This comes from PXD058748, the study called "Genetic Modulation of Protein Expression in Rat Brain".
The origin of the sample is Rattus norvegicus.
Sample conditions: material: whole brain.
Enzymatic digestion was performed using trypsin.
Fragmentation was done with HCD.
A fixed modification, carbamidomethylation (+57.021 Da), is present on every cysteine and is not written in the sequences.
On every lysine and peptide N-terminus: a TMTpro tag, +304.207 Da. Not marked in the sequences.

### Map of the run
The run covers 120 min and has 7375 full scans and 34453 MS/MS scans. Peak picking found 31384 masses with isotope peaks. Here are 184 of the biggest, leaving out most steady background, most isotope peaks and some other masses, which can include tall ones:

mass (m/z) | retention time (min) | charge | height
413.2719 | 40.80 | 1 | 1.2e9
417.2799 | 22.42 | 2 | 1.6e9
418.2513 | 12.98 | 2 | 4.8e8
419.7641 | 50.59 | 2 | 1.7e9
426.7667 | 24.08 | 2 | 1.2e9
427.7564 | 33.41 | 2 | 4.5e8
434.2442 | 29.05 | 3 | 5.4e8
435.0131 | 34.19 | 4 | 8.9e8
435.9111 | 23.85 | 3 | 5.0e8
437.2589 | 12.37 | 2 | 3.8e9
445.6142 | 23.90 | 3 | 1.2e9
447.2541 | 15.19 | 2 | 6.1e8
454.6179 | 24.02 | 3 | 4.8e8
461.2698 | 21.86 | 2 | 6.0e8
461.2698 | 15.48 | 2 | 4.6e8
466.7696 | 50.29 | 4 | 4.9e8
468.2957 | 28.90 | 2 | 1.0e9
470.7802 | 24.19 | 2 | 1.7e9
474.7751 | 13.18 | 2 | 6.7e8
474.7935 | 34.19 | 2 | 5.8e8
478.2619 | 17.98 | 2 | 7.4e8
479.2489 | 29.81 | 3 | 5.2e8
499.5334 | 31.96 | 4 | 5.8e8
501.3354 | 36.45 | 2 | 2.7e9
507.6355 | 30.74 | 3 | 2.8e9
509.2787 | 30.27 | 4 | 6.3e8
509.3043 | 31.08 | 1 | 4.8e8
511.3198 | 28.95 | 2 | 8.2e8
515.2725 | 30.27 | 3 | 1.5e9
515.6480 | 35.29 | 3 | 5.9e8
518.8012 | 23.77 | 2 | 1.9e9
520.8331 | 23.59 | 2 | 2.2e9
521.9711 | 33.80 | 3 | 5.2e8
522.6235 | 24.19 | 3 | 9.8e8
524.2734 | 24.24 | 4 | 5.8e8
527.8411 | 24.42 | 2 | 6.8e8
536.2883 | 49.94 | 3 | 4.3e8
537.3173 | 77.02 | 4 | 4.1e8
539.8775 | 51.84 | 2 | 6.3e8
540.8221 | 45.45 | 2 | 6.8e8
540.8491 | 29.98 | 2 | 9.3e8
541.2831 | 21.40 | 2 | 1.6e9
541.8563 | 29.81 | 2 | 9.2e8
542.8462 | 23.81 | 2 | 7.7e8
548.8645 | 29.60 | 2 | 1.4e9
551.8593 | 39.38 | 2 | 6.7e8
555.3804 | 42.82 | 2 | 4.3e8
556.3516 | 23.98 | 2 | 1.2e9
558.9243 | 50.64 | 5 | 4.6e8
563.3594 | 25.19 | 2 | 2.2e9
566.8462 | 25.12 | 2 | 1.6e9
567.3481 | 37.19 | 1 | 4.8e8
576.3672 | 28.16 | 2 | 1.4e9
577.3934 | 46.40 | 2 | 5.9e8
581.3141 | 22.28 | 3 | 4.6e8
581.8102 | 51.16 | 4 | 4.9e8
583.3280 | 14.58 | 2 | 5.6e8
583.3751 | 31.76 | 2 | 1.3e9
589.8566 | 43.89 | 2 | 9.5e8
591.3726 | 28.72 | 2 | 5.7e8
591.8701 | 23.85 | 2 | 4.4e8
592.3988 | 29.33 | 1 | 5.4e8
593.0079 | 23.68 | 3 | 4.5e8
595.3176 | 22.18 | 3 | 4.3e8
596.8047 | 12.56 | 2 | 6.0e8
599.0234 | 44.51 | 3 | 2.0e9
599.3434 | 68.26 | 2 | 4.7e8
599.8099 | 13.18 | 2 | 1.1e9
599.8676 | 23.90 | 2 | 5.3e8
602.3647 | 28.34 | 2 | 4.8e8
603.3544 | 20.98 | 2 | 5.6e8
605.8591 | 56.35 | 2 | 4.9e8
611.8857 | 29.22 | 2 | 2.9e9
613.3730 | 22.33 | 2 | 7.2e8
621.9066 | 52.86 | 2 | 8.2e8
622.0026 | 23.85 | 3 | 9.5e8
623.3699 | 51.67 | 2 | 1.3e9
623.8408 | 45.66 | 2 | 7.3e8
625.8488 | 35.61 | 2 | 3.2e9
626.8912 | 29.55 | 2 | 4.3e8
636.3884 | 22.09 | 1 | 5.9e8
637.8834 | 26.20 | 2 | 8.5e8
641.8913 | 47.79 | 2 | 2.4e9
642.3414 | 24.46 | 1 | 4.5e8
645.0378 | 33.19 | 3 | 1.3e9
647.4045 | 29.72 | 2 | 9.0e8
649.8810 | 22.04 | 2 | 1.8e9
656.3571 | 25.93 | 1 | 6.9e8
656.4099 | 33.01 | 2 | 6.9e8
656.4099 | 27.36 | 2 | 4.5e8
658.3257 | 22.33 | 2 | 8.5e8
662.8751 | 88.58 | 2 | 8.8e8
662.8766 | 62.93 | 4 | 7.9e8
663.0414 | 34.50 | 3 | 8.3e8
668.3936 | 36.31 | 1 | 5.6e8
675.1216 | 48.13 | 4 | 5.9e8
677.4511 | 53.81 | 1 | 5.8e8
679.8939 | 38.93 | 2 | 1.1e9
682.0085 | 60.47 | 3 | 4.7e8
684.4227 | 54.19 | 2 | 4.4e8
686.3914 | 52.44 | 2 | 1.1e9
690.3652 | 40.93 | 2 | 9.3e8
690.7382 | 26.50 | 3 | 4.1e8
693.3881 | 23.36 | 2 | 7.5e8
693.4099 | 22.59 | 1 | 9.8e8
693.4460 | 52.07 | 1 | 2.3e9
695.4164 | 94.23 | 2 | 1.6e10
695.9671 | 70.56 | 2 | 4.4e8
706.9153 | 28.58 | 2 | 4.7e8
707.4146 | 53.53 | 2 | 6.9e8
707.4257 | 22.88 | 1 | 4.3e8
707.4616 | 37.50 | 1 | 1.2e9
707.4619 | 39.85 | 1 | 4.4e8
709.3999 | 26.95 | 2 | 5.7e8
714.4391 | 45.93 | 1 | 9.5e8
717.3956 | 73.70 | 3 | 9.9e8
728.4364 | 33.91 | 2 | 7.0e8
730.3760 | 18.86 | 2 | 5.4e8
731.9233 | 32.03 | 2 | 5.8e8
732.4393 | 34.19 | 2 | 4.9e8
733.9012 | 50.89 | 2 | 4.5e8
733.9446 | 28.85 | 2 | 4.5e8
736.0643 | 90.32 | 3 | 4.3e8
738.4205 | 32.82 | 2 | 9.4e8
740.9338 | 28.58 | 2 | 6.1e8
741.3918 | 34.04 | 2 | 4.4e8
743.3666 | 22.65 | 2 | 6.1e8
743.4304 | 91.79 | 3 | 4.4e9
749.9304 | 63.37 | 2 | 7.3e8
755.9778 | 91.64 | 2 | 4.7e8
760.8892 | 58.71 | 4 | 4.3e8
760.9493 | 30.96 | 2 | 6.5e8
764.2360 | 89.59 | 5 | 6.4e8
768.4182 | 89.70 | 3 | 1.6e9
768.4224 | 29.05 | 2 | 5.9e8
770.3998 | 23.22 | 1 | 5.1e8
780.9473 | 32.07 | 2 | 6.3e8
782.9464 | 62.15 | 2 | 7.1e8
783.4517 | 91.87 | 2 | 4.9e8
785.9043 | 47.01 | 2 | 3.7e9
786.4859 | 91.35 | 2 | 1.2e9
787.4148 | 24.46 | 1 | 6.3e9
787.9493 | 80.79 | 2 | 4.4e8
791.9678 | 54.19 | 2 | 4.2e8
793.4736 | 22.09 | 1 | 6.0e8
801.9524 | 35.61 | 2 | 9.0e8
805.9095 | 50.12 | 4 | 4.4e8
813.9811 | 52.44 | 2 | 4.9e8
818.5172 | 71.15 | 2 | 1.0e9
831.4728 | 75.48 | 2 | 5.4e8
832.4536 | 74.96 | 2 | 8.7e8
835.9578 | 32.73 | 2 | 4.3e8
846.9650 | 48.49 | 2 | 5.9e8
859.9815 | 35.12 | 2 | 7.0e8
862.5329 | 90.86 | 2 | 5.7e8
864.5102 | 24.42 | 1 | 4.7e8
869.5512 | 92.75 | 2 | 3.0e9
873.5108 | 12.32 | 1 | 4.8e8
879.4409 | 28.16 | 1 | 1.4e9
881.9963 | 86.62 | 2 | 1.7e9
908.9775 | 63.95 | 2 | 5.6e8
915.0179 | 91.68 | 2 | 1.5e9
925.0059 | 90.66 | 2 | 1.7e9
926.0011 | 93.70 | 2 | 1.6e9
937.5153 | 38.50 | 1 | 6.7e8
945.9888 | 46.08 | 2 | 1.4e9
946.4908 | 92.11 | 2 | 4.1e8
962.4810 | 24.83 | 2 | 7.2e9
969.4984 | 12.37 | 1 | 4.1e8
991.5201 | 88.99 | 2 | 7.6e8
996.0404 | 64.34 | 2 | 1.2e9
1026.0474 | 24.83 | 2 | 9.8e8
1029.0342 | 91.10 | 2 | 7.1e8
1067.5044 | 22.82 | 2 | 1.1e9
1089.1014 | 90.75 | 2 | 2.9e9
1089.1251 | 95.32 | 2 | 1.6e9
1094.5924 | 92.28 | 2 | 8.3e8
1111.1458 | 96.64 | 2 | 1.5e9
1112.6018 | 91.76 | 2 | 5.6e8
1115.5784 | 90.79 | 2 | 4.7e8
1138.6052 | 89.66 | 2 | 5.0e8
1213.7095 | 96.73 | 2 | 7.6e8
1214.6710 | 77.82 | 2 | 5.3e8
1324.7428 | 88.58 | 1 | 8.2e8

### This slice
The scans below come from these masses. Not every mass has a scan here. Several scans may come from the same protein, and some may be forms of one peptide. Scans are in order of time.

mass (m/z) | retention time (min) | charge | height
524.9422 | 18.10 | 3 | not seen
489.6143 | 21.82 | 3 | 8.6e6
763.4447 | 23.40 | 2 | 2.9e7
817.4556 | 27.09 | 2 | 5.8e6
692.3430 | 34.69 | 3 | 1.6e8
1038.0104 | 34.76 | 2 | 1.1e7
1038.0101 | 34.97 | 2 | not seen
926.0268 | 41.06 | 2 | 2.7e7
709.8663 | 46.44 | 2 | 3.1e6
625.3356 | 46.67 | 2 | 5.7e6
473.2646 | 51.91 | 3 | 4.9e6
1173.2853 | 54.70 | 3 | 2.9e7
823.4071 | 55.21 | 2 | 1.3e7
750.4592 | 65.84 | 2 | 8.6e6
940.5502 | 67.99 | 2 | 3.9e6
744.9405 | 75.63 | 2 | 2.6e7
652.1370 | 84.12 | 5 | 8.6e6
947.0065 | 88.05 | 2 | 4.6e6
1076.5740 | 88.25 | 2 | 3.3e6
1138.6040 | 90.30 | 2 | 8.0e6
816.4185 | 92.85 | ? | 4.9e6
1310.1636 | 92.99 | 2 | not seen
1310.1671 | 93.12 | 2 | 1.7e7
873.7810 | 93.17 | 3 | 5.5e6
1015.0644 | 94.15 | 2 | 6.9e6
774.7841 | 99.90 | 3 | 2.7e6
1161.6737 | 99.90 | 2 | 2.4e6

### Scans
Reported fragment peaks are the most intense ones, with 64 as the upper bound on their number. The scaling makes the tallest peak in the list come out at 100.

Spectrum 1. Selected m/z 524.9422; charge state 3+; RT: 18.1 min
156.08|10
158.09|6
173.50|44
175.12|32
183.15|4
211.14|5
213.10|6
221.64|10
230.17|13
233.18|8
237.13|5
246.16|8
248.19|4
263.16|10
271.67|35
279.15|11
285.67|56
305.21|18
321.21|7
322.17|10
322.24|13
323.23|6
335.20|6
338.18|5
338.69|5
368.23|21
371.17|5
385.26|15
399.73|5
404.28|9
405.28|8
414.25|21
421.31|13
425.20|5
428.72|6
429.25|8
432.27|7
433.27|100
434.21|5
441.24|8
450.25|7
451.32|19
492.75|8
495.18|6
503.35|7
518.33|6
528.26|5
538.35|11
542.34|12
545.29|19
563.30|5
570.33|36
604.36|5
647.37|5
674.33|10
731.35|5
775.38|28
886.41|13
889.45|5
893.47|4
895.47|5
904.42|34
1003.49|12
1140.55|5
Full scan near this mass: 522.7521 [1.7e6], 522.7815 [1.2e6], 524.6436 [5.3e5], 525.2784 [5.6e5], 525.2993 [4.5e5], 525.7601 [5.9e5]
Explained peaks: 175.12: y1 +R | 385.26: y3 +PL | 545.29: y4 +C | 674.33: y5 +E | 775.38: y6 +T | 904.42: y7 +E | 1003.49: y8 +V | 1140.55: y9 +H | 433.27: b1 +Q | 570.33: b2 +H | 285.67: b2^2 | 335.20: b3^2 +V | 399.73: b4^2 +E | 450.25: b5^2 +T | 158.09: y1-NH3 | 368.23: y3-NH3 | 528.26: y4-NH3 | 886.41: y7-H2O | 441.24: b5-H2O^2 | 405.28: a1 | 542.34: a2 | 183.15: internal-PL-CO | 211.14: internal-PL | 237.13: internal-HV | 371.17: internal-CPL | 305.21: tag ion
Proposed sequence: QHVETECPLR
Probability: 99%

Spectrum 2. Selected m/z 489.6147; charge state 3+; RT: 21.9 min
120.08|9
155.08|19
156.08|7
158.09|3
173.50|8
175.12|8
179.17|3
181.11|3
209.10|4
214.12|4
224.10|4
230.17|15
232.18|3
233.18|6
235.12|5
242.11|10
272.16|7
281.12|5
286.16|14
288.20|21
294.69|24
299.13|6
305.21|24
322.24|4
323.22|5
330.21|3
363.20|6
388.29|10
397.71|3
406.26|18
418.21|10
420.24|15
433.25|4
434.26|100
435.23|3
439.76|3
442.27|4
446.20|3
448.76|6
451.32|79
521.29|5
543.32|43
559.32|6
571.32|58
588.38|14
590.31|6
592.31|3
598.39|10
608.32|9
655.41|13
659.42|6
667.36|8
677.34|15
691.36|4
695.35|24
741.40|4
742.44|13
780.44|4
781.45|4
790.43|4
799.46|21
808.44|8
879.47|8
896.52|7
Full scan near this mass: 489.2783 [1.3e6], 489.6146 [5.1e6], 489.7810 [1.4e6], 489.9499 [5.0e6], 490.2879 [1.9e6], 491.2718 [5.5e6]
Explained peaks: 451.32: y1 +K | 598.39: y2 +F | 655.41: y3 +G | 742.44: y4 +S | 799.46: y5 +G | 896.52: y6 +P | 448.76: y6^2 | 434.26: b1 +E | 571.32: b2 +H | 286.16: b2^2 | 363.20: b4^2 +PG | 435.23: b6^2 +SG | 781.45: y5-H2O | 439.76: y6-H2O^2 | 397.71: b5-H2O^2 | 406.26: a1 | 543.32: a2 | 155.08: internal-PG | 224.10: internal-PGS-H2O | 235.12: internal-HP | 242.11: internal-PGS | 299.13: internal-PGSG | 446.20: internal-PGSGF | 120.08: imm F | 305.21: tag ion
Proposed sequence: EHPGSGFK
Probability: 99%

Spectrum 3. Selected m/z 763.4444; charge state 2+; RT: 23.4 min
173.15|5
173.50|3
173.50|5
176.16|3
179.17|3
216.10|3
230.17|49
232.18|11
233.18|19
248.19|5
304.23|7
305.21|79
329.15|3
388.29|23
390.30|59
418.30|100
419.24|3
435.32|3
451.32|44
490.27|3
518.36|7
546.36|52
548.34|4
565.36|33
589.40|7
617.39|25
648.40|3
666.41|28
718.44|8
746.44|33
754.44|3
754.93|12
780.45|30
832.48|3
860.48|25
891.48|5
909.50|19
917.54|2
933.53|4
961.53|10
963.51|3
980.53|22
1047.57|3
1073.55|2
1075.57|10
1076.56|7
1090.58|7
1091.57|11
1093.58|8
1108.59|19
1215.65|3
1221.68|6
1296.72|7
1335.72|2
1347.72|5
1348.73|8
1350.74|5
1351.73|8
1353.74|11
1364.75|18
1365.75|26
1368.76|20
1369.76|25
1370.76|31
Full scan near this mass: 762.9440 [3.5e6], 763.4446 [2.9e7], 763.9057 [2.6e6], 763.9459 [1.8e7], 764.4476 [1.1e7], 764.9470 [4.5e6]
Explained peaks: 451.32: y1 +K | 565.36: y2 +N | 666.41: y3 +T | 780.45: y4 +N | 909.50: y5 +E | 980.53: y6 +A | 1108.59: y7 +Q | 418.30: b1 +I | 546.36: b2 +Q | 617.39: b3 +A | 746.44: b4 +E | 860.48: b5 +N | 961.53: b6 +T | 1075.57: b7 +N | 548.34: y2-NH3 | 648.40: y3-H2O | 891.48: y5-H2O | 963.51: y6-NH3 | 1090.58: y7-H2O | 1091.57: y7-NH3 | 390.30: a1 | 518.36: a2 | 589.40: a3 | 718.44: a4 | 832.48: a5 | 933.53: a6 | 1047.57: a7 | 754.44: precursor-H2O^2 | 754.93: precursor-NH3^2 | 216.10: internal-NT | 329.15: internal-QAE | 305.21: tag ion
Proposed sequence: IQAENTNK
Probability: 99%

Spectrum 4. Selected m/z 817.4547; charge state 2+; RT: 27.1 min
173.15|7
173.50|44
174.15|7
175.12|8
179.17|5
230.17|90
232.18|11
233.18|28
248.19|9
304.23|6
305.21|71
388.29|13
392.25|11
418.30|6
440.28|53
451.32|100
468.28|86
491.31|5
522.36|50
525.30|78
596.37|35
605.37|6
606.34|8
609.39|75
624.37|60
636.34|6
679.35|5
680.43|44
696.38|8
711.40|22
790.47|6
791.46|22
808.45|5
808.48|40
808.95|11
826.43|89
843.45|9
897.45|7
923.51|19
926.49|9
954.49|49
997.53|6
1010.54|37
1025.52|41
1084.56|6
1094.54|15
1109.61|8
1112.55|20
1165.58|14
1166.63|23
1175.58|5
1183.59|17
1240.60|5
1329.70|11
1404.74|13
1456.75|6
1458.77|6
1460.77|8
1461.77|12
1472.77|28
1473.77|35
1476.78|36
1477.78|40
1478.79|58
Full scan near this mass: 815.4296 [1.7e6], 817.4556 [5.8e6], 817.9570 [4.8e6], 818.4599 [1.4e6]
Explained peaks: 451.32: y1 +K | 522.36: y2 +A | 609.39: y3 +S | 680.43: y4 +A | 808.48: y5 +Q | 923.51: y6 +D | 1010.54: y7 +S | 1109.61: y8 +V | 1166.63: y9 +G | 468.28: b1 +Y | 525.30: b2 +G | 624.37: b3 +V | 711.40: b4 +S | 826.43: b5 +D | 954.49: b6 +Q | 1025.52: b7 +A | 1112.55: b8 +S | 1183.59: b9 +A | 790.47: y5-H2O | 791.46: y5-NH3 | 1094.54: b8-H2O | 1165.58: b9-H2O | 440.28: a1 | 596.37: a3 | 926.49: a6 | 997.53: a7 | 1084.56: a8 | 808.45: precursor-H2O^2 | 808.95: precursor-NH3^2 | 305.21: tag ion
Proposed sequence: YGVSDQASAK
Probability: 99%

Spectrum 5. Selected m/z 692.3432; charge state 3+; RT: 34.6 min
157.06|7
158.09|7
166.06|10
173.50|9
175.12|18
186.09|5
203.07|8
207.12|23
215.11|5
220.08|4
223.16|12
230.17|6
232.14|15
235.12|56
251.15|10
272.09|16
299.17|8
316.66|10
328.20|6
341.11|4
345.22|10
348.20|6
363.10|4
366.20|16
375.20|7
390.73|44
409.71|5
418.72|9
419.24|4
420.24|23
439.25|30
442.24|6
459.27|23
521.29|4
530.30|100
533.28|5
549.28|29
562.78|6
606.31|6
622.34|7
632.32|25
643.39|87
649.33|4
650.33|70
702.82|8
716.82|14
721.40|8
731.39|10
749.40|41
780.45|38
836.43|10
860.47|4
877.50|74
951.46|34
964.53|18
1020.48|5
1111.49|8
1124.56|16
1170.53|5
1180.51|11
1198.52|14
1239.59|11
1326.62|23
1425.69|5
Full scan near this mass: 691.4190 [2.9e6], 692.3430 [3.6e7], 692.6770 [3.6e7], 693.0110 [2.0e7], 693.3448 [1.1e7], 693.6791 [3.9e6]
Explained peaks: 175.12: y1 +R | 232.14: y2 +G | 345.22: y3 +I | 459.27: y4 +N | 530.30: y5 +A | 643.39: y6 +I | 780.45: y7 +H | 390.73: y7^2 | 877.50: y8 +P | 439.25: y8^2 | 964.53: y9 +S | 1124.56: y10 +C | 562.78: y10^2 | 1239.59: y11 +D | 1326.62: y12 +S | 1425.69: y13 +V | 420.24: b1 +D | 549.28: b2 +E | 650.33: b3 +T | 749.40: b4 +V | 836.43: b5 +S | 951.46: b6 +D | 1111.49: b7 +C | 1198.52: b8 +S | 716.82: b10^2 +PH | 158.09: y1-NH3 | 215.11: y2-NH3 | 328.20: y3-NH3 | 442.24: y4-NH3 | 860.47: y8-NH3 | 632.32: b3-H2O | 731.39: b4-H2O | 1180.51: b8-H2O | 521.29: a2 | 622.34: a3 | 721.40: a4 | 1170.53: a8 | 186.09: internal-AN | 203.07: internal-SD | 207.12: internal-PH-CO | 223.16: internal-HI-CO | 235.12: internal-PH | 251.15: internal-HI | 299.17: internal-IAN | 348.20: internal-PHI | 363.10: internal-SDC | 419.24: internal-PHIA | 533.28: internal-PHIAN
Proposed sequence: DETVSDCSPHIANIGR
Probability: 99%

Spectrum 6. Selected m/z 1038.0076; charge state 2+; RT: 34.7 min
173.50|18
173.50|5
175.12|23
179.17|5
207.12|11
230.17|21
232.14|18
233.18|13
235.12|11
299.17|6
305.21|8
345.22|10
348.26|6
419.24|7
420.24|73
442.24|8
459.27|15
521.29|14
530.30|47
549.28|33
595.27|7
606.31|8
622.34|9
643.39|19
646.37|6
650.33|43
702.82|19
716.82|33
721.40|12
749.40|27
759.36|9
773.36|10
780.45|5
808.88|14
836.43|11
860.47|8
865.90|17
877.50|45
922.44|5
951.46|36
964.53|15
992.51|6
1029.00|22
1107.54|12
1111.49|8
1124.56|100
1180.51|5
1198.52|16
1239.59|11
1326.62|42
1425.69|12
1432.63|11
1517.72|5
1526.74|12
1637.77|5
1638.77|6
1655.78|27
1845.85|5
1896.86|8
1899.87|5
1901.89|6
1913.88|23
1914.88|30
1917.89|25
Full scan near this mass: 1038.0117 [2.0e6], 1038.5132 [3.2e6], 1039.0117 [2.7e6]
The same neutral mass as scan 5, at another charge and at about the same time. The peaks in common include that scan's y6, y7, y8, y9, y10, y11, y12 and y13.
Explained peaks: 175.12: y1 +R | 232.14: y2 +G | 345.22: y3 +I | 459.27: y4 +N | 530.30: y5 +A | 643.39: y6 +I | 780.45: y7 +H | 877.50: y8 +P | 964.53: y9 +S | 1124.56: y10 +C | 1239.59: y11 +D | 1326.62: y12 +S | 1425.69: y13 +V | 1526.74: y14 +T | 1655.78: y15 +E | 420.24: b1 +D | 549.28: b2 +E | 650.33: b3 +T | 749.40: b4 +V | 836.43: b5 +S | 951.46: b6 +D | 1111.49: b7 +C | 1198.52: b8 +S | 1432.63: b10 +PH | 716.82: b10^2 | 773.36: b11^2 +I | 808.88: b12^2 +A | 865.90: b13^2 +N | 922.44: b14^2 +I | 442.24: y4-NH3 | 860.47: y8-NH3 | 1107.54: y10-NH3 | 1637.77: y15-H2O | 1180.51: b8-H2O | 521.29: a2 | 622.34: a3 | 721.40: a4 | 1029.00: precursor-H2O^2 | 207.12: internal-PH-CO | 235.12: internal-PH | 299.17: internal-IAN | 419.24: internal-PHIA | 646.37: internal-PHIANI | 305.21: tag ion | 1638.77: y15-H2O+i
Proposed sequence: DETVSDCSPHIANIGR
Probability: 99%

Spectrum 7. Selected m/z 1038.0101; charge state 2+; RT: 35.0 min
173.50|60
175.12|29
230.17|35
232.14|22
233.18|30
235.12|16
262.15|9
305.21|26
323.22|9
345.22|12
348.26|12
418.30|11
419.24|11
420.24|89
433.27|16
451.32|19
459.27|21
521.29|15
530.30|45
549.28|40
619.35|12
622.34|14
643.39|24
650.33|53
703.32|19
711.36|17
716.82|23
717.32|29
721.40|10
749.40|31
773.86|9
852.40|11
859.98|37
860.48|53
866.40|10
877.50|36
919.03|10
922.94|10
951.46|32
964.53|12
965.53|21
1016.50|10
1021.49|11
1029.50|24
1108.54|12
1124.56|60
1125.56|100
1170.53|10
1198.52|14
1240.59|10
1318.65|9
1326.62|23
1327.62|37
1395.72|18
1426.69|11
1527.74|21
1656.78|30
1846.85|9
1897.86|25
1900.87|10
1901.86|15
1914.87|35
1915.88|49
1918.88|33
The same neutral mass as scan 5, in a different charge state and at about the same time. The peaks in common include that scan's y3, y4, y5, y6, y8, y9, y10 and y12.
Explained peaks: 175.12: y1 +R | 232.14: y2 +G | 345.22: y3 +I | 459.27: y4 +N | 530.30: y5 +A | 643.39: y6 +I | 877.50: y8 +PH | 964.53: y9 +S | 1124.56: y10 +C | 1326.62: y12 +SD | 420.24: b1 +D | 549.28: b2 +E | 650.33: b3 +T | 749.40: b4 +V | 951.46: b6 +SD | 1198.52: b8 +CS | 716.82: b10^2 +PH | 860.48: y8-NH3 | 521.29: a2 | 622.34: a3 | 721.40: a4 | 1170.53: a8 | 1029.50: precursor-NH3^2 | 235.12: internal-PH | 419.24: internal-PHIA | 305.21: tag ion | 717.32: b10^2+i
Proposed sequence: DETVSDCSPHIANIGR
Probability: 99%

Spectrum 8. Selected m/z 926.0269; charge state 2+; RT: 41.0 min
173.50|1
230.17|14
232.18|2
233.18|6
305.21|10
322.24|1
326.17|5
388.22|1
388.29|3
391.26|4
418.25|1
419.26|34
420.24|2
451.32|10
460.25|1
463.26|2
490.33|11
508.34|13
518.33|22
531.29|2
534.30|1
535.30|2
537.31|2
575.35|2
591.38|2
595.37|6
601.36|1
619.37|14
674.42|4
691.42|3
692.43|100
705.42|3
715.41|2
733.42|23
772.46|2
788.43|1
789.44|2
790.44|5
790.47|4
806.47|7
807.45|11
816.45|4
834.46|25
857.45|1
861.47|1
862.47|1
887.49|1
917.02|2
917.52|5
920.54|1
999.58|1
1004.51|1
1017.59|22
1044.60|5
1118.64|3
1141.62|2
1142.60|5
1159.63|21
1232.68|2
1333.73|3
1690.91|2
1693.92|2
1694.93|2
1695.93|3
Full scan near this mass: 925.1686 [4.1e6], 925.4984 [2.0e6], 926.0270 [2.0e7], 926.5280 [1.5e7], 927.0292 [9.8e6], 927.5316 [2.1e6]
Explained peaks: 451.32: y1 +K | 508.34: y2 +G | 595.37: y3 +S | 692.43: y4 +P | 807.45: y5 +D | 920.54: y6 +I | 1017.59: y7 +P | 1118.64: y8 +T | 1232.68: y9 +N | 1333.73: y10 +T | 419.26: b1 +N | 518.33: b2 +V | 619.37: b3 +T | 733.42: b4 +N | 834.46: b5 +T | 1044.60: b7 +PI | 1159.63: b8 +D | 674.42: y4-H2O | 789.44: y5-H2O | 999.58: y7-H2O | 601.36: b3-H2O | 715.41: b4-H2O | 816.45: b5-H2O | 1141.62: b8-H2O | 1142.60: b8-NH3 | 391.26: a1 | 490.33: a2 | 591.38: a3 | 705.42: a4 | 806.47: a5 | 917.02: precursor-H2O^2 | 917.52: precursor-NH3^2 | 326.17: internal-PID | 305.21: tag ion
Proposed sequence: NVTNTPIDPSGK
Probability: 99%

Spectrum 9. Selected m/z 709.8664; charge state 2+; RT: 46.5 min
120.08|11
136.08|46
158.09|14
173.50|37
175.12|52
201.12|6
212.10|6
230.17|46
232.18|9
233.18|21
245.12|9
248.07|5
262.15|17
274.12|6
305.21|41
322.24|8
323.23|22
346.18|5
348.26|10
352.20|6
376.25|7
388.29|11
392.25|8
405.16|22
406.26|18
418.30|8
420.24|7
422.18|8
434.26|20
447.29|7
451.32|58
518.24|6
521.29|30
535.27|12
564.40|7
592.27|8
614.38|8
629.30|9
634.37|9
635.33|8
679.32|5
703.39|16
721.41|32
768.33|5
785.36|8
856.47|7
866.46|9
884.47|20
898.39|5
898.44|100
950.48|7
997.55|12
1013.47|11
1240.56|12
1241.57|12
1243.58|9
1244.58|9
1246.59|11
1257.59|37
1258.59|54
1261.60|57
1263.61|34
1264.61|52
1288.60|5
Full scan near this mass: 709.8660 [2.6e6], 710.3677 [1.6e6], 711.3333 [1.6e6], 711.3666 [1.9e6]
Explained peaks: 175.12: y1 +R | 262.15: y2 +S | 422.18: y3 +C | 535.27: y4 +L | 785.36: y6 +SY | 898.44: y7 +L | 1013.47: y8 +D | 406.26: b1 +T | 521.29: b2 +D | 634.37: b3 +L | 721.41: b4 +S | 884.47: b5 +Y | 997.55: b6 +L | 158.09: y1-NH3 | 245.12: y2-NH3 | 405.16: y3-NH3 | 518.24: y4-NH3 | 768.33: y6-NH3 | 703.39: b4-H2O | 866.46: b5-H2O | 856.47: a5 | 136.08: imm Y | 305.21: tag ion
Proposed sequence: TDLSYLCSR
Probability: 99%

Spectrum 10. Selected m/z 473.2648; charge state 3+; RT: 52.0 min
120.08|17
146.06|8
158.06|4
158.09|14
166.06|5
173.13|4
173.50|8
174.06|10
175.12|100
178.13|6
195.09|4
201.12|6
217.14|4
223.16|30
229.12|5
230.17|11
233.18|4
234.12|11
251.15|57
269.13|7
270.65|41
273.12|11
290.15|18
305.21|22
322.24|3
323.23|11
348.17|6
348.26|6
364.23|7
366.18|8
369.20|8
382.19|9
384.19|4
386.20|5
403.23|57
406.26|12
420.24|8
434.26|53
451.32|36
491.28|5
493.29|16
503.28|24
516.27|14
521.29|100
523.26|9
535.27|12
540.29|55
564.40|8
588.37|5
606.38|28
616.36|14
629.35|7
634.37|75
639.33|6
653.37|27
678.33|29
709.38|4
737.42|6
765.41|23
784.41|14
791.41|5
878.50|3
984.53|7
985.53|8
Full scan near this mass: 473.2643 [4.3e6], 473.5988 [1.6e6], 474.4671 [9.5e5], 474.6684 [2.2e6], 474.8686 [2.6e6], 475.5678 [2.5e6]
Explained peaks: 175.12: y1 +R | 290.15: y2 +D | 403.23: y3 +L | 540.29: y4 +H | 270.65: y4^2 | 653.37: y5 +L | 784.41: y6 +M | 984.53: y8 +SL | 434.26: b1 +E | 521.29: b2 +S | 634.37: b3 +L | 765.41: b4 +M | 878.50: b5 +L | 158.09: y1-NH3 | 273.12: y2-NH3 | 386.20: y3-NH3 | 523.26: y4-NH3 | 503.28: b2-H2O | 616.36: b3-H2O | 406.26: a1 | 493.29: a2 | 606.38: a3 | 737.42: a4 | 173.13: internal-SL-CO | 201.12: internal-SL | 223.16: internal-LH-CO | 229.12: internal-LD | 251.15: internal-LH | 364.23: internal-LHL | 366.18: internal-HLD | 382.19: internal-MLH | 305.21: tag ion | 985.53: y8+i
Proposed sequence: ESLMLHLDR
Probability: 99%

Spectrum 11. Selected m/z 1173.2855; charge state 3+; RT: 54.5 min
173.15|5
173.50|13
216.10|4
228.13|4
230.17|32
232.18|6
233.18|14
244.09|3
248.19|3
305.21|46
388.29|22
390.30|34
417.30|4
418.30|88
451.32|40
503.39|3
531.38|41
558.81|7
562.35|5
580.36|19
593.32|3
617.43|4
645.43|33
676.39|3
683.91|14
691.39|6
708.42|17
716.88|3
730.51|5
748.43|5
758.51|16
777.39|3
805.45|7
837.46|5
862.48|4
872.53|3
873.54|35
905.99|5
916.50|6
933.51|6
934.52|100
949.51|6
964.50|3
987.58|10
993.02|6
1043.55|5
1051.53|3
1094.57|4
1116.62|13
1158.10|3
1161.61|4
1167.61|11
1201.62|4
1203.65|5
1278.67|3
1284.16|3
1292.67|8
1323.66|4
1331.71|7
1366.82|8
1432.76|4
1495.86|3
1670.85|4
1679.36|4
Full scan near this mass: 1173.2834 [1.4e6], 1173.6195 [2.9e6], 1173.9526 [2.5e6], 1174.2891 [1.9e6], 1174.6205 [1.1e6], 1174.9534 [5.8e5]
Explained peaks: 451.32: y1 +K | 580.36: y2 +E | 708.42: y3 +Q | 837.46: y4 +E | 934.52: y5 +P | 1366.82: y6 +K | 683.91: y6^2 | 1495.86: y7 +E | 748.43: y7^2 | 805.45: y8^2 +N | 862.48: y9^2 +N | 905.99: y10^2 +S | 949.51: y11^2 +S | 993.02: y12^2 +S | 1043.55: y13^2 +T | 1158.10: y15^2 +QT | 1201.62: y16^2 +S | 418.30: b1 +I | 531.38: b2 +I | 645.43: b3 +N | 758.51: b4 +L | 873.54: b5 +D | 987.58: b6 +N | 1116.62: b7 +E | 1203.65: b8 +S | 1331.71: b9 +Q | 1432.76: b10 +T | 1292.67: b18^2 | 562.35: y2-H2O | 691.39: y3-NH3 | 916.50: y5-H2O | 1284.16: b18-NH3^2 | 390.30: a1 | 503.39: a2 | 617.43: a3 | 730.51: a4 | 1167.61: precursor-NH3^3 | 216.10: internal-SQ | 228.13: internal-IN | 244.09: internal-NE | 676.39: internal-NEK | 305.21: tag ion
Proposed sequence: IINLDNESQTTSSSNNEKPEQEK
Probability: 99%

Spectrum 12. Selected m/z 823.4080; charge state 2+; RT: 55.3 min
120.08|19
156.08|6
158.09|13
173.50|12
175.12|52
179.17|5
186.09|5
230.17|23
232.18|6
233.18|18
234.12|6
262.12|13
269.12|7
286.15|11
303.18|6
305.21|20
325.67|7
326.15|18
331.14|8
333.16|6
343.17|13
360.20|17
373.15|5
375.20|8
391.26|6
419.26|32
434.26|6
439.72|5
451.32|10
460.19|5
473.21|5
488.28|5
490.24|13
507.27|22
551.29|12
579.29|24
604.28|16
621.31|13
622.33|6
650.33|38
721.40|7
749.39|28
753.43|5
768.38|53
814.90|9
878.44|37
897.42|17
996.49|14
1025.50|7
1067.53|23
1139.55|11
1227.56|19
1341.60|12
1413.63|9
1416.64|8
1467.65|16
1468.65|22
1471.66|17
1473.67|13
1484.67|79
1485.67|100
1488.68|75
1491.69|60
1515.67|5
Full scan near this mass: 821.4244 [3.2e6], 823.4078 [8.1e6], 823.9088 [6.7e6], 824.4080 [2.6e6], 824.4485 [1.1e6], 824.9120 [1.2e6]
Explained peaks: 175.12: y1 +R | 303.18: y2 +Q | 360.20: y3 +G | 507.27: y4 +F | 621.31: y5 +N | 768.38: y6 +F | 897.42: y7 +E | 996.49: y8 +V | 1067.53: y9 +A | 1227.56: y10 +C | 419.26: b1 +N | 579.29: b2 +C | 650.33: b3 +A | 749.39: b4 +V | 878.44: b5 +E | 1025.50: b6 +F | 1139.55: b7 +N | 158.09: y1-NH3 | 286.15: y2-NH3 | 343.17: y3-NH3 | 490.24: y4-NH3 | 604.28: y5-NH3 | 391.26: a1 | 551.29: a2 | 622.33: a3 | 721.40: a4 | 814.90: precursor-NH3^2 | 186.09: internal-GQ | 234.12: internal-FN-CO | 262.12: internal-FN | 331.14: internal-CAV | 333.16: internal-FGQ | 460.19: internal-CAVE | 120.08: imm F | 305.21: tag ion
Proposed sequence: NCAVEFNFGQR
Probability: 99%

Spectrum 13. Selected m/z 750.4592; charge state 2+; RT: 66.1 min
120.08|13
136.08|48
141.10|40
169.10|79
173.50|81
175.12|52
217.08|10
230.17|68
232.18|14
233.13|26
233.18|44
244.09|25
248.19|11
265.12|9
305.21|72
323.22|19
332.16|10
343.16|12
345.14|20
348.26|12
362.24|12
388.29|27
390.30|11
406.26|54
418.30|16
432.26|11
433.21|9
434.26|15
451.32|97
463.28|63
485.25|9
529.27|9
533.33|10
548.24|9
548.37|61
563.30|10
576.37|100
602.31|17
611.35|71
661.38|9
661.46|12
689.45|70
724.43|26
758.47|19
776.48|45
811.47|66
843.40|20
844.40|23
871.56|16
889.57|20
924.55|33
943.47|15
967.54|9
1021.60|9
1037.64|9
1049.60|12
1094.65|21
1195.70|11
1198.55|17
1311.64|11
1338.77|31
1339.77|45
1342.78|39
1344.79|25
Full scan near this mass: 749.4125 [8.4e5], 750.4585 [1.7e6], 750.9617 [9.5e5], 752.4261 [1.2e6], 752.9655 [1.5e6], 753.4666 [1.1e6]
Explained peaks: 451.32: y1 +K | 611.35: y2 +C | 724.43: y3 +L | 811.47: y4 +S | 924.55: y5 +I | 1037.64: y6 +I | 1094.65: y7 +G | 406.26: b1 +T | 463.28: b2 +G | 576.37: b3 +I | 689.45: b4 +I | 776.48: b5 +S | 889.57: b6 +L | 1049.60: b7 +C | 758.47: b5-H2O | 871.56: b6-H2O | 548.37: a3 | 661.46: a4 | 1021.60: a7 | 305.21: tag ion
Proposed sequence: TGIISLCK
Probability: 99%

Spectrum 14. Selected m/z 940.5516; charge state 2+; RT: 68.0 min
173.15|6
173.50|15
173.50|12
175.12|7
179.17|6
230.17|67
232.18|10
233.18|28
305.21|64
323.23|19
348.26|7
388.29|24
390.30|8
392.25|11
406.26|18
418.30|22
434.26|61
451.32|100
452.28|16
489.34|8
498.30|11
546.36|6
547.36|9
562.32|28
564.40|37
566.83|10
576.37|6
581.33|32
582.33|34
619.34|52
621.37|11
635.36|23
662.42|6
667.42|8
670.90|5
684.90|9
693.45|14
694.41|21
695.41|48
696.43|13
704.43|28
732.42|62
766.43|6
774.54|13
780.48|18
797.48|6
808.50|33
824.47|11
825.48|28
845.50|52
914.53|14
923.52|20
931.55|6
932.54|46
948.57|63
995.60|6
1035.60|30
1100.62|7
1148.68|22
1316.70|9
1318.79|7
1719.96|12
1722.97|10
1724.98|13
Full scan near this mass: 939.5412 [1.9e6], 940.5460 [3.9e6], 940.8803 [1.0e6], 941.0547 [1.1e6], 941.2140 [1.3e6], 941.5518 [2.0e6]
Explained peaks: 451.32: y1 +K | 564.40: y2 +L | 693.45: y3 +E | 780.48: y4 +S | 948.57: y6 +PA | 1035.60: y7 +S | 1148.68: y8 +L | 1318.79: y10 +GI | 434.26: b1 +E | 562.32: b2 +Q | 619.34: b3 +G | 732.42: b4 +I | 845.50: b5 +L | 932.54: b6 +S | 1100.62: b8 +PA | 1316.70: b10 +SE | 914.53: b6-H2O | 406.26: a1 | 704.43: a4 | 931.55: precursor-H2O^2 | 305.21: tag ion
Proposed sequence: EQGILSPASELK
Probability: 99%

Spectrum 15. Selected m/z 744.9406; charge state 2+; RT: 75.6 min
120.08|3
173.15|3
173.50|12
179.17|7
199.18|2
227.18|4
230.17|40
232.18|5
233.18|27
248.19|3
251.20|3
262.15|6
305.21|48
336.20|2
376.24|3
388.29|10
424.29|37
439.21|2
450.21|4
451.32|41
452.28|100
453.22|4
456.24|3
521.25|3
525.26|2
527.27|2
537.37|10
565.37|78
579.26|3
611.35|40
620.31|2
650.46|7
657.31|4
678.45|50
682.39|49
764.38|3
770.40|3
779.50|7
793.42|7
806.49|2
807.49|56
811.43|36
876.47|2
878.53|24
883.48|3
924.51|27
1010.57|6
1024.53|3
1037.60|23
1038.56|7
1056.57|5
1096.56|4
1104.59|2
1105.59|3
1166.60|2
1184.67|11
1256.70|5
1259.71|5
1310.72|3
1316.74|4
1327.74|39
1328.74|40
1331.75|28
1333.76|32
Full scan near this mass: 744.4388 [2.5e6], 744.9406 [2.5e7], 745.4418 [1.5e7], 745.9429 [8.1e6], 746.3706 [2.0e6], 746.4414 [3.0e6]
Explained peaks: 451.32: y1 +K | 611.35: y2 +C | 682.39: y3 +A | 811.43: y4 +E | 924.51: y5 +L | 1037.60: y6 +L | 452.28: b1 +F | 565.37: b2 +L | 678.45: b3 +L | 807.49: b4 +E | 878.53: b5 +A | 1038.56: b6 +C | 793.42: y4-H2O | 424.29: a1 | 537.37: a2 | 650.46: a3 | 779.50: a4 | 1010.57: a6 | 199.18: internal-LL-CO | 227.18: internal-LL | 120.08: imm F | 305.21: tag ion
Proposed sequence: FLLEACK
Probability: 85%
Alternatives: FLIEACK (prob. 10%)

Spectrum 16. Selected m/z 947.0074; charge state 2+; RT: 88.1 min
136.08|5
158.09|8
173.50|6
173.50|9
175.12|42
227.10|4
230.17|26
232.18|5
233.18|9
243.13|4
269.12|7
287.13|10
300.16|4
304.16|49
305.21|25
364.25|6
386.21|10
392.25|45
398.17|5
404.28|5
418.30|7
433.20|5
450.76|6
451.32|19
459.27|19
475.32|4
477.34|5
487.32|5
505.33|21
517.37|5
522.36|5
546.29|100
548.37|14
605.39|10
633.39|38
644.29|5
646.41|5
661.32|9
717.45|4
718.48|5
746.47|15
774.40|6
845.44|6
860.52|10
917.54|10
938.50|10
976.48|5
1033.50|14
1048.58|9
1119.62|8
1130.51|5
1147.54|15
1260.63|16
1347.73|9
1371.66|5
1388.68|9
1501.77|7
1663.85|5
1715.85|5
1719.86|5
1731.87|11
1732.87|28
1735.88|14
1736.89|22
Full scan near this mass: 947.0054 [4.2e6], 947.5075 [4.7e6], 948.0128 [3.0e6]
Explained peaks: 175.12: y1 +R | 304.16: y2 +E | 433.20: y3 +E | 546.29: y4 +L | 661.32: y5 +D | 774.40: y6 +L | 845.44: y7 +A | 976.48: y8 +M | 1033.50: y9 +G | 1147.54: y10 +N | 1260.63: y11 +L | 1388.68: y12 +Q | 1501.77: y13 +L | 392.25: b1 +S | 505.33: b2 +L | 633.39: b3 +Q | 746.47: b4 +L | 860.52: b5 +N | 917.54: b6 +G | 1048.58: b7 +M | 1119.62: b8 +A | 1347.73: b10 +LD | 158.09: y1-NH3 | 287.13: y2-NH3 | 644.29: y5-NH3 | 1130.51: y10-NH3 | 1371.66: y12-NH3 | 487.32: b2-H2O | 364.25: a1 | 477.34: a2 | 605.39: a3 | 718.48: a4 | 938.50: precursor-NH3^2 | 243.13: internal-LE | 300.16: internal-ALD | 305.21: tag ion
Proposed sequence: SLQLNGMALDLEER
Probability: 99%

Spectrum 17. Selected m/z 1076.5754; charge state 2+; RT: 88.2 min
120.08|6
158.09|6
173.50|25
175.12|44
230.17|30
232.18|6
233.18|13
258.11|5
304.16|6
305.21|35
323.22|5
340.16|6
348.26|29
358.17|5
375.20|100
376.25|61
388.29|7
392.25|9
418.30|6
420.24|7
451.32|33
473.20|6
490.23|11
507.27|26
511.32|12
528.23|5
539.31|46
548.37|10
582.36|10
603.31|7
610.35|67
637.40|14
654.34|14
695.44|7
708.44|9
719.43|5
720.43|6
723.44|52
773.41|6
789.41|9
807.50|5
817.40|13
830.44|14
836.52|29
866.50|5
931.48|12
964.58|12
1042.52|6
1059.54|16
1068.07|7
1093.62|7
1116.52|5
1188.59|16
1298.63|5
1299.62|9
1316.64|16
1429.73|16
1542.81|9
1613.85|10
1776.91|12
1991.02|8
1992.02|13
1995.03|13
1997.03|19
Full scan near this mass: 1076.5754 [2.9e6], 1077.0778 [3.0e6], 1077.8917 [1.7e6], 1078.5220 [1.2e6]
Explained peaks: 175.12: y1 +R | 304.16: y2 +E | 375.20: y3 +A | 490.23: y4 +D | 603.31: y5 +I | 773.41: y7 +GI | 830.44: y8 +G | 931.48: y9 +T | 1059.54: y10 +Q | 1188.59: y11 +E | 1316.64: y12 +Q | 1429.73: y13 +L | 1542.81: y14 +L | 1613.85: y15 +A | 1776.91: y16 +Y | 376.25: b1 +A | 539.31: b2 +Y | 610.35: b3 +A | 723.44: b4 +L | 836.52: b5 +L | 964.58: b6 +Q | 1093.62: b7 +E | 158.09: y1-NH3 | 358.17: y3-NH3 | 473.20: y4-NH3 | 1042.52: y10-NH3 | 1298.63: y12-H2O | 1299.62: y12-NH3 | 348.26: a1 | 511.32: a2 | 582.36: a3 | 695.44: a4 | 1068.07: precursor-NH3^2 | 258.11: internal-QE | 305.21: tag ion
Proposed sequence: AYALLQEQTGGIIDAER
Probability: 90%

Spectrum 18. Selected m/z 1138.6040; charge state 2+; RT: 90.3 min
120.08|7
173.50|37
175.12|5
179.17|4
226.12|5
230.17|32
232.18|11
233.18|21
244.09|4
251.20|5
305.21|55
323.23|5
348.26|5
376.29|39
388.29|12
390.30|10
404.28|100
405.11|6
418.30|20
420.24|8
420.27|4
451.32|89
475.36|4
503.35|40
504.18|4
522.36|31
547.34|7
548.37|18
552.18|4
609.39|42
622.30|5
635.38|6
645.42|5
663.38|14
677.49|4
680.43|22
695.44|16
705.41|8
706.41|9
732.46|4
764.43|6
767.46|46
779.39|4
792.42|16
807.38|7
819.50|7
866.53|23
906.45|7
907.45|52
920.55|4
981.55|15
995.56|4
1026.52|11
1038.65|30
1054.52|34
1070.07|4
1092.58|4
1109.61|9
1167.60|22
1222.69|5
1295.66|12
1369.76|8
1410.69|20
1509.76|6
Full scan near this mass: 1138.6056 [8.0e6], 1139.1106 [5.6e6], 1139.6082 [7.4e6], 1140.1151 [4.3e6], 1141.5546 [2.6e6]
Explained peaks: 451.32: y1 +K | 522.36: y2 +A | 609.39: y3 +S | 680.43: y4 +A | 767.46: y5 +S | 866.53: y6 +V | 981.55: y7 +D | 1109.61: y8 +Q | 1222.69: y9 +L | 1369.76: y10 +F | 404.28: b1 +V | 503.35: b2 +V | 663.38: b3 +C | 792.42: b4 +E | 907.45: b5 +D | 1054.52: b6 +F | 1167.60: b7 +L | 1295.66: b8 +Q | 1410.69: b9 +D | 1509.76: b10 +V | 1092.58: y8-NH3 | 376.29: a1 | 475.36: a2 | 635.38: a3 | 764.43: a4 | 1026.52: a6 | 244.09: internal-QD | 405.11: internal-CED | 504.18: internal-VCED | 552.18: internal-CEDF | 120.08: imm F | 305.21: tag ion
Proposed sequence: VVCEDFLQDVSASAK
Probability: 99%
Probable second peptide in the scan: DSDGQVFGALASEPFK (2+, m/z 1138.60): 622.30: b3 | 695.44: y3 | 807.38: b5 | 906.45: b6

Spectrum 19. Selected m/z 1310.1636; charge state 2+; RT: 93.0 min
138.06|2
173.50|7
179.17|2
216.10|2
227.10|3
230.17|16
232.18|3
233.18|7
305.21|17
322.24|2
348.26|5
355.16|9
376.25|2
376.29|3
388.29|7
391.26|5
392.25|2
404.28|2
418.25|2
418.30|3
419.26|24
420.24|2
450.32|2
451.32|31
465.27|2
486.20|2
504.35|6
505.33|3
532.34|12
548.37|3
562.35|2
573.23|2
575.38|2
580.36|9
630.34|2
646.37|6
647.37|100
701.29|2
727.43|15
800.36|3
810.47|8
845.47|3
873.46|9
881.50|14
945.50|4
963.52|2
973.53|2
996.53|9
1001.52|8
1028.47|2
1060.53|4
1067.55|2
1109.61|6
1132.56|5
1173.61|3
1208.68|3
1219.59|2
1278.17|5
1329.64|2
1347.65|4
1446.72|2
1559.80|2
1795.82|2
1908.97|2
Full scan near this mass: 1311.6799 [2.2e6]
Explained peaks: 451.32: y1 +K | 580.36: y2 +E | 727.43: y3 +F | 945.50: y5 +AM(+15.99) | 1060.53: y6 +D | 1173.61: y7 +L | 419.26: b1 +N | 532.34: b2 +L | 647.37: b3 +D | 873.46: b5 +PE | 1001.52: b6 +Q | 1132.56: b7 +M | 1219.59: b8 +S | 1347.65: b9 +Q | 1446.72: b10 +V | 1559.80: b11 +L | 562.35: y2-H2O | 810.47: y4-CH4SO | 881.50: y5-CH4SO | 996.53: y6-CH4SO | 1109.61: y7-CH4SO | 1208.68: y8-CH4SO | 1908.97: y14-CH4SO | 630.34: b3-NH3 | 1329.64: b9-H2O | 391.26: a1 | 504.35: a2 | 845.47: a5 | 973.53: a6 | 1278.17: precursor-CH4SO^2 | 216.10: internal-SQ | 227.10: internal-PE | 355.16: internal-PEQ | 486.20: internal-PEQM | 573.23: internal-PEQMS | 701.29: internal-PEQMSQ | 305.21: tag ion
Proposed sequence: NLDPEQMSQVLDAM(+15.99)FEK
Probability: 99%

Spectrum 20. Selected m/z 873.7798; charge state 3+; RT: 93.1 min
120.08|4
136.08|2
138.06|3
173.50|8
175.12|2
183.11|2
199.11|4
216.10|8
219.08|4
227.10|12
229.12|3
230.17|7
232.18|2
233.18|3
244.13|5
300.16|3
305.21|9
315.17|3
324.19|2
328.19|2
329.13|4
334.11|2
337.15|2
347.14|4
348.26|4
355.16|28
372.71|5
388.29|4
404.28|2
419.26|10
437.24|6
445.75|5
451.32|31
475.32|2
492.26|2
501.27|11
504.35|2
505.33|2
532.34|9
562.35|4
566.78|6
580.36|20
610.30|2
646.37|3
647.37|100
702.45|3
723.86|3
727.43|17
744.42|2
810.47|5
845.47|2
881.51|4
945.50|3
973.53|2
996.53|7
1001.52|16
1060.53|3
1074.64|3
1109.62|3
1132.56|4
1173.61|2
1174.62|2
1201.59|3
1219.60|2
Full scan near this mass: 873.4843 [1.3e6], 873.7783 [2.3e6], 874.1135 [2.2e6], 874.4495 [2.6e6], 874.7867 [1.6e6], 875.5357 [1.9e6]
Same neutral mass as scan 19, in a different charge state and at about the same time. Shared peaks include that scan's b7, b8, y1, y2, y3, y5, y6 and y7.
Explained peaks: 451.32: y1 +K | 580.36: y2 +E | 727.43: y3 +F | 945.50: y5 +AM(+15.99) | 1060.53: y6 +D | 1173.61: y7 +L | 419.26: b1 +N | 532.34: b2 +L | 647.37: b3 +D | 744.42: b4 +P | 1001.52: b6 +EQ | 1132.56: b7 +M | 1219.60: b8 +S | 562.35: y2-H2O | 810.47: y4-CH4SO | 881.51: y5-CH4SO | 996.53: y6-CH4SO | 1109.62: y7-CH4SO | 1201.59: b8-H2O | 504.35: a2 | 973.53: a6 | 199.11: internal-PE-CO | 216.10: internal-SQ | 219.08: internal-MS | 227.10: internal-PE | 229.12: internal-LD | 300.16: internal-LDA | 315.17: internal-SQV | 328.19: internal-VLD | 329.13: internal-QMS-H2O | 334.11: internal-DAM(+15.99) | 337.15: internal-PEQ-H2O | 347.14: internal-QMS | 355.16: internal-PEQ | 120.08: imm F | 305.21: tag ion | 1174.62: y7+i
Proposed sequence: NLDPEQMSQVLDAM(+15.99)FEK
Probability: 99%

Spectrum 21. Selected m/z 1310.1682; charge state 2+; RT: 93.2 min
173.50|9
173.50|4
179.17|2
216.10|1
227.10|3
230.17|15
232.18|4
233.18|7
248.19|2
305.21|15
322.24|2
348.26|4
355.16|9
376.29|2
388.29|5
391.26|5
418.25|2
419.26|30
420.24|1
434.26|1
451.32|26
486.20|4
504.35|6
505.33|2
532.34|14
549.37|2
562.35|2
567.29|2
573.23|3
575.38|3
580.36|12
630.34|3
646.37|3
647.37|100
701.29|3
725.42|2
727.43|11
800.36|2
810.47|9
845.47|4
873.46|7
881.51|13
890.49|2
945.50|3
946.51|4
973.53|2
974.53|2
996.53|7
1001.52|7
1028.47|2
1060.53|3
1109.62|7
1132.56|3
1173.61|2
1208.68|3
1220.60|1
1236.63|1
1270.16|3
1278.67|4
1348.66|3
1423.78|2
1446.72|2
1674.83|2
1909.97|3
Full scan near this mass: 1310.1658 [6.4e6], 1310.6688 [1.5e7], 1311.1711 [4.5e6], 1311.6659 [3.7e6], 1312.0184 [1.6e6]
Same neutral mass as scan 20, in a different charge state and at about the same time. Shared peaks include scan 20's b6, b7, y1, y2, y3, y5, y6 and y7.
Explained peaks: 451.32: y1 +K | 580.36: y2 +E | 727.43: y3 +F | 945.50: y5 +AM(+15.99) | 1060.53: y6 +D | 1173.61: y7 +L | 419.26: b1 +N | 532.34: b2 +L | 647.37: b3 +D | 873.46: b5 +PE | 1001.52: b6 +Q | 1132.56: b7 +M | 1446.72: b10 +SQV | 1674.83: b12 +LD | 562.35: y2-H2O | 810.47: y4-CH4SO | 881.51: y5-CH4SO | 996.53: y6-CH4SO | 1109.62: y7-CH4SO | 1208.68: y8-CH4SO | 1423.78: y10-CH4SO | 630.34: b3-NH3 | 391.26: a1 | 504.35: a2 | 845.47: a5 | 973.53: a6 | 216.10: internal-SQ | 227.10: internal-PE | 355.16: internal-PEQ | 486.20: internal-PEQM | 573.23: internal-PEQMS | 701.29: internal-PEQMSQ | 305.21: tag ion
Proposed sequence: NLDPEQMSQVLDAM(+15.99)FEK
Probability: 99%

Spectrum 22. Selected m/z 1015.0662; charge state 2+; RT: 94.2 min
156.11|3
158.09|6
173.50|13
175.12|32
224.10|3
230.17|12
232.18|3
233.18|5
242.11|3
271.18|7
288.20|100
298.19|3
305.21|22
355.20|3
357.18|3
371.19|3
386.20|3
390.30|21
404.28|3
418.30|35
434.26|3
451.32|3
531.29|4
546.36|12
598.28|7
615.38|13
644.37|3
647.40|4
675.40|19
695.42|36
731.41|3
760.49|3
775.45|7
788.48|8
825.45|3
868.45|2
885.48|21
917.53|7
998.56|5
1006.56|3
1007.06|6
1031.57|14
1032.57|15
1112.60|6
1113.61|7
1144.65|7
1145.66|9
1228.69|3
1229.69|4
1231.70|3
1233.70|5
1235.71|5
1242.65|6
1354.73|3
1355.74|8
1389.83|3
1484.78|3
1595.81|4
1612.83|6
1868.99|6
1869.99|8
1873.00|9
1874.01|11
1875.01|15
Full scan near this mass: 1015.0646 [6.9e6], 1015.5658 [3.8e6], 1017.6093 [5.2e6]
Explained peaks: 175.12: y1 +R | 288.20: y2 +L | 531.29: y5 +AGD | 644.37: y6 +L | 731.41: y7 +S | 885.48: y9 +PG | 998.56: y10 +L | 1112.60: y11 +N | 1354.73: y13 +LE | 418.30: b1 +I | 546.36: b2 +Q | 675.40: b3 +E | 788.48: b4 +L | 917.53: b5 +E | 1031.57: b6 +N | 1144.65: b7 +L | 158.09: y1-NH3 | 271.18: y2-NH3 | 386.20: y3-NH3 | 868.45: y9-NH3 | 390.30: a1 | 647.40: a3 | 760.49: a4 | 224.10: internal-PGS-H2O | 242.11: internal-PGS | 355.20: internal-LPGS | 357.18: internal-LEN | 371.19: internal-QEL | 305.21: tag ion | 1032.57: b6+i | 1113.61: y11+i | 1145.66: b7+i
Proposed sequence: IQELENLPGSLAGDLR
Probability: 99%

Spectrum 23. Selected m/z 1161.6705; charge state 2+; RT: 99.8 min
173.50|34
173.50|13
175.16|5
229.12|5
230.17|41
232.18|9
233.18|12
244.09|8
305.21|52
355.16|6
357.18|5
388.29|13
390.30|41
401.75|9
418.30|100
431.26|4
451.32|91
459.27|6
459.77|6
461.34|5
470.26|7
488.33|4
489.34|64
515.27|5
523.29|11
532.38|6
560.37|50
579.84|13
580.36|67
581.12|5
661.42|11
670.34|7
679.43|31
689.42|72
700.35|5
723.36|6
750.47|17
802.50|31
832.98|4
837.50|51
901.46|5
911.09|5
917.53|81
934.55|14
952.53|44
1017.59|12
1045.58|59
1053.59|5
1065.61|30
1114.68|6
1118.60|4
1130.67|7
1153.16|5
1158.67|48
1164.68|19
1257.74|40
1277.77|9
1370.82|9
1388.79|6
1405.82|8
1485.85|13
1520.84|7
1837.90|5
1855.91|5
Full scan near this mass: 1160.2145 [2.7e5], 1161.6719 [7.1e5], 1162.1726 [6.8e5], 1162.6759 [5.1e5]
Explained peaks: 451.32: y1 +K | 580.36: y2 +E | 679.43: y3 +V | 750.47: y4 +A | 837.50: y5 +S | 952.53: y6 +D | 1065.61: y7 +I | 1164.68: y8 +V | 1277.77: y9 +L | 1405.82: y10 +Q | 1520.84: y11 +D | 418.30: b1 +L | 489.34: b2 +A | 560.37: b3 +A | 689.42: b4 +E | 802.50: b5 +L | 917.53: b6 +D | 1045.58: b7 +Q | 1158.67: b8 +L | 1257.74: b9 +V | 1370.82: b10 +I | 1485.85: b11 +D | 661.42: y3-H2O | 1388.79: y10-NH3 | 390.30: a1 | 461.34: a2 | 532.38: a3 | 1017.59: a7 | 1130.67: a8 | 1153.16: precursor-NH3^2 | 229.12: internal-LD | 244.09: internal-DQ | 357.18: internal-LDQ | 470.26: internal-LDQL | 305.21: tag ion
Proposed sequence: LAAELDQLVIDSAVEK
Probability: 99%

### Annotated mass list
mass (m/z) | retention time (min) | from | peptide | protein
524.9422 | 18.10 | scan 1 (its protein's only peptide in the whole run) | QHVETECPLR | Trafd1 (rests on one peptide)
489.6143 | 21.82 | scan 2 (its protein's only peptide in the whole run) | EHPGSGFK | Scn8a (rests on one peptide)
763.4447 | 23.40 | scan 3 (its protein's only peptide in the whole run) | IQAENTNK | Bcap29 (rests on one peptide)
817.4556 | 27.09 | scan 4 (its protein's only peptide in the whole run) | YGVSDQASAK | Arhgap21 (rests on one peptide)
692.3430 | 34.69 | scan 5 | DETVSDCSPHIANIGR | Capzb
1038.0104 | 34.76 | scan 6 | DETVSDCSPHIANIGR | Capzb
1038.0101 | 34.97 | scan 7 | DETVSDCSPHIANIGR | Capzb
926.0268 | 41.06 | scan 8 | NVTNTPIDPSGK | Sipa1l1
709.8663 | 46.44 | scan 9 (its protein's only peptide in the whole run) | TDLSYLCSR | Phka1 (rests on one peptide)
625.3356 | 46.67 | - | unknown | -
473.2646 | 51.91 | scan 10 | ESLMLHLDR | Sipa1l1
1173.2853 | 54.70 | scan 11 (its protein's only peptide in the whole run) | IINLDNESQTTSSSNNEKPEQEK | Wdr48 (rests on one peptide)
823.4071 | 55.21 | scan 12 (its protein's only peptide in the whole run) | NCAVEFNFGQR | Hnrnpul1 (rests on one peptide)
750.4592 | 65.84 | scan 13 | TGIISLCK | Dmd
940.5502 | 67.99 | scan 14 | EQGILSPASELK | Epg5
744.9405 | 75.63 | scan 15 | FLLEACK | Gls (or a close relative)
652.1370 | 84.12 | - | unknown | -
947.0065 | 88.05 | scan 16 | SLQLNGMALDLEER | Cntnap4
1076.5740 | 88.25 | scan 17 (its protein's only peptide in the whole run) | AYALLQEQTGGIIDAER | Jakmip2 (rests on one peptide)
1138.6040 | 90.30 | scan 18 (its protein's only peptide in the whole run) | VVCEDFLQDVSASAK | Parp1 (rests on one peptide)
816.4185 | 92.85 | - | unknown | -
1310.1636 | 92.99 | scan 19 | NLDPEQMSQVLDAM(+15.99)FEK | Prkar2b
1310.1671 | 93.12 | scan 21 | NLDPEQMSQVLDAM(+15.99)FEK | Prkar2b
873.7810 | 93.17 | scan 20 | NLDPEQMSQVLDAM(+15.99)FEK | Prkar2b
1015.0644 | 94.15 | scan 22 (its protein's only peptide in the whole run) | IQELENLPGSLAGDLR | Smarca4 (rests on one peptide)
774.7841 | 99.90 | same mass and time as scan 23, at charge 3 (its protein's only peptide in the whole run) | LAAELDQLVIDSAVEK | Acap3 (rests on one peptide)
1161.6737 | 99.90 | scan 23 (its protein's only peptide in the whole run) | LAAELDQLVIDSAVEK | Acap3 (rests on one peptide)

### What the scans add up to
- Scans 8 and 10: 2 peptides of Signal-induced proliferation-associated 1-like protein 1 (Sipa1l1, O35412). These scans cover residues 468-476 and 859-870 of its 1822 residues.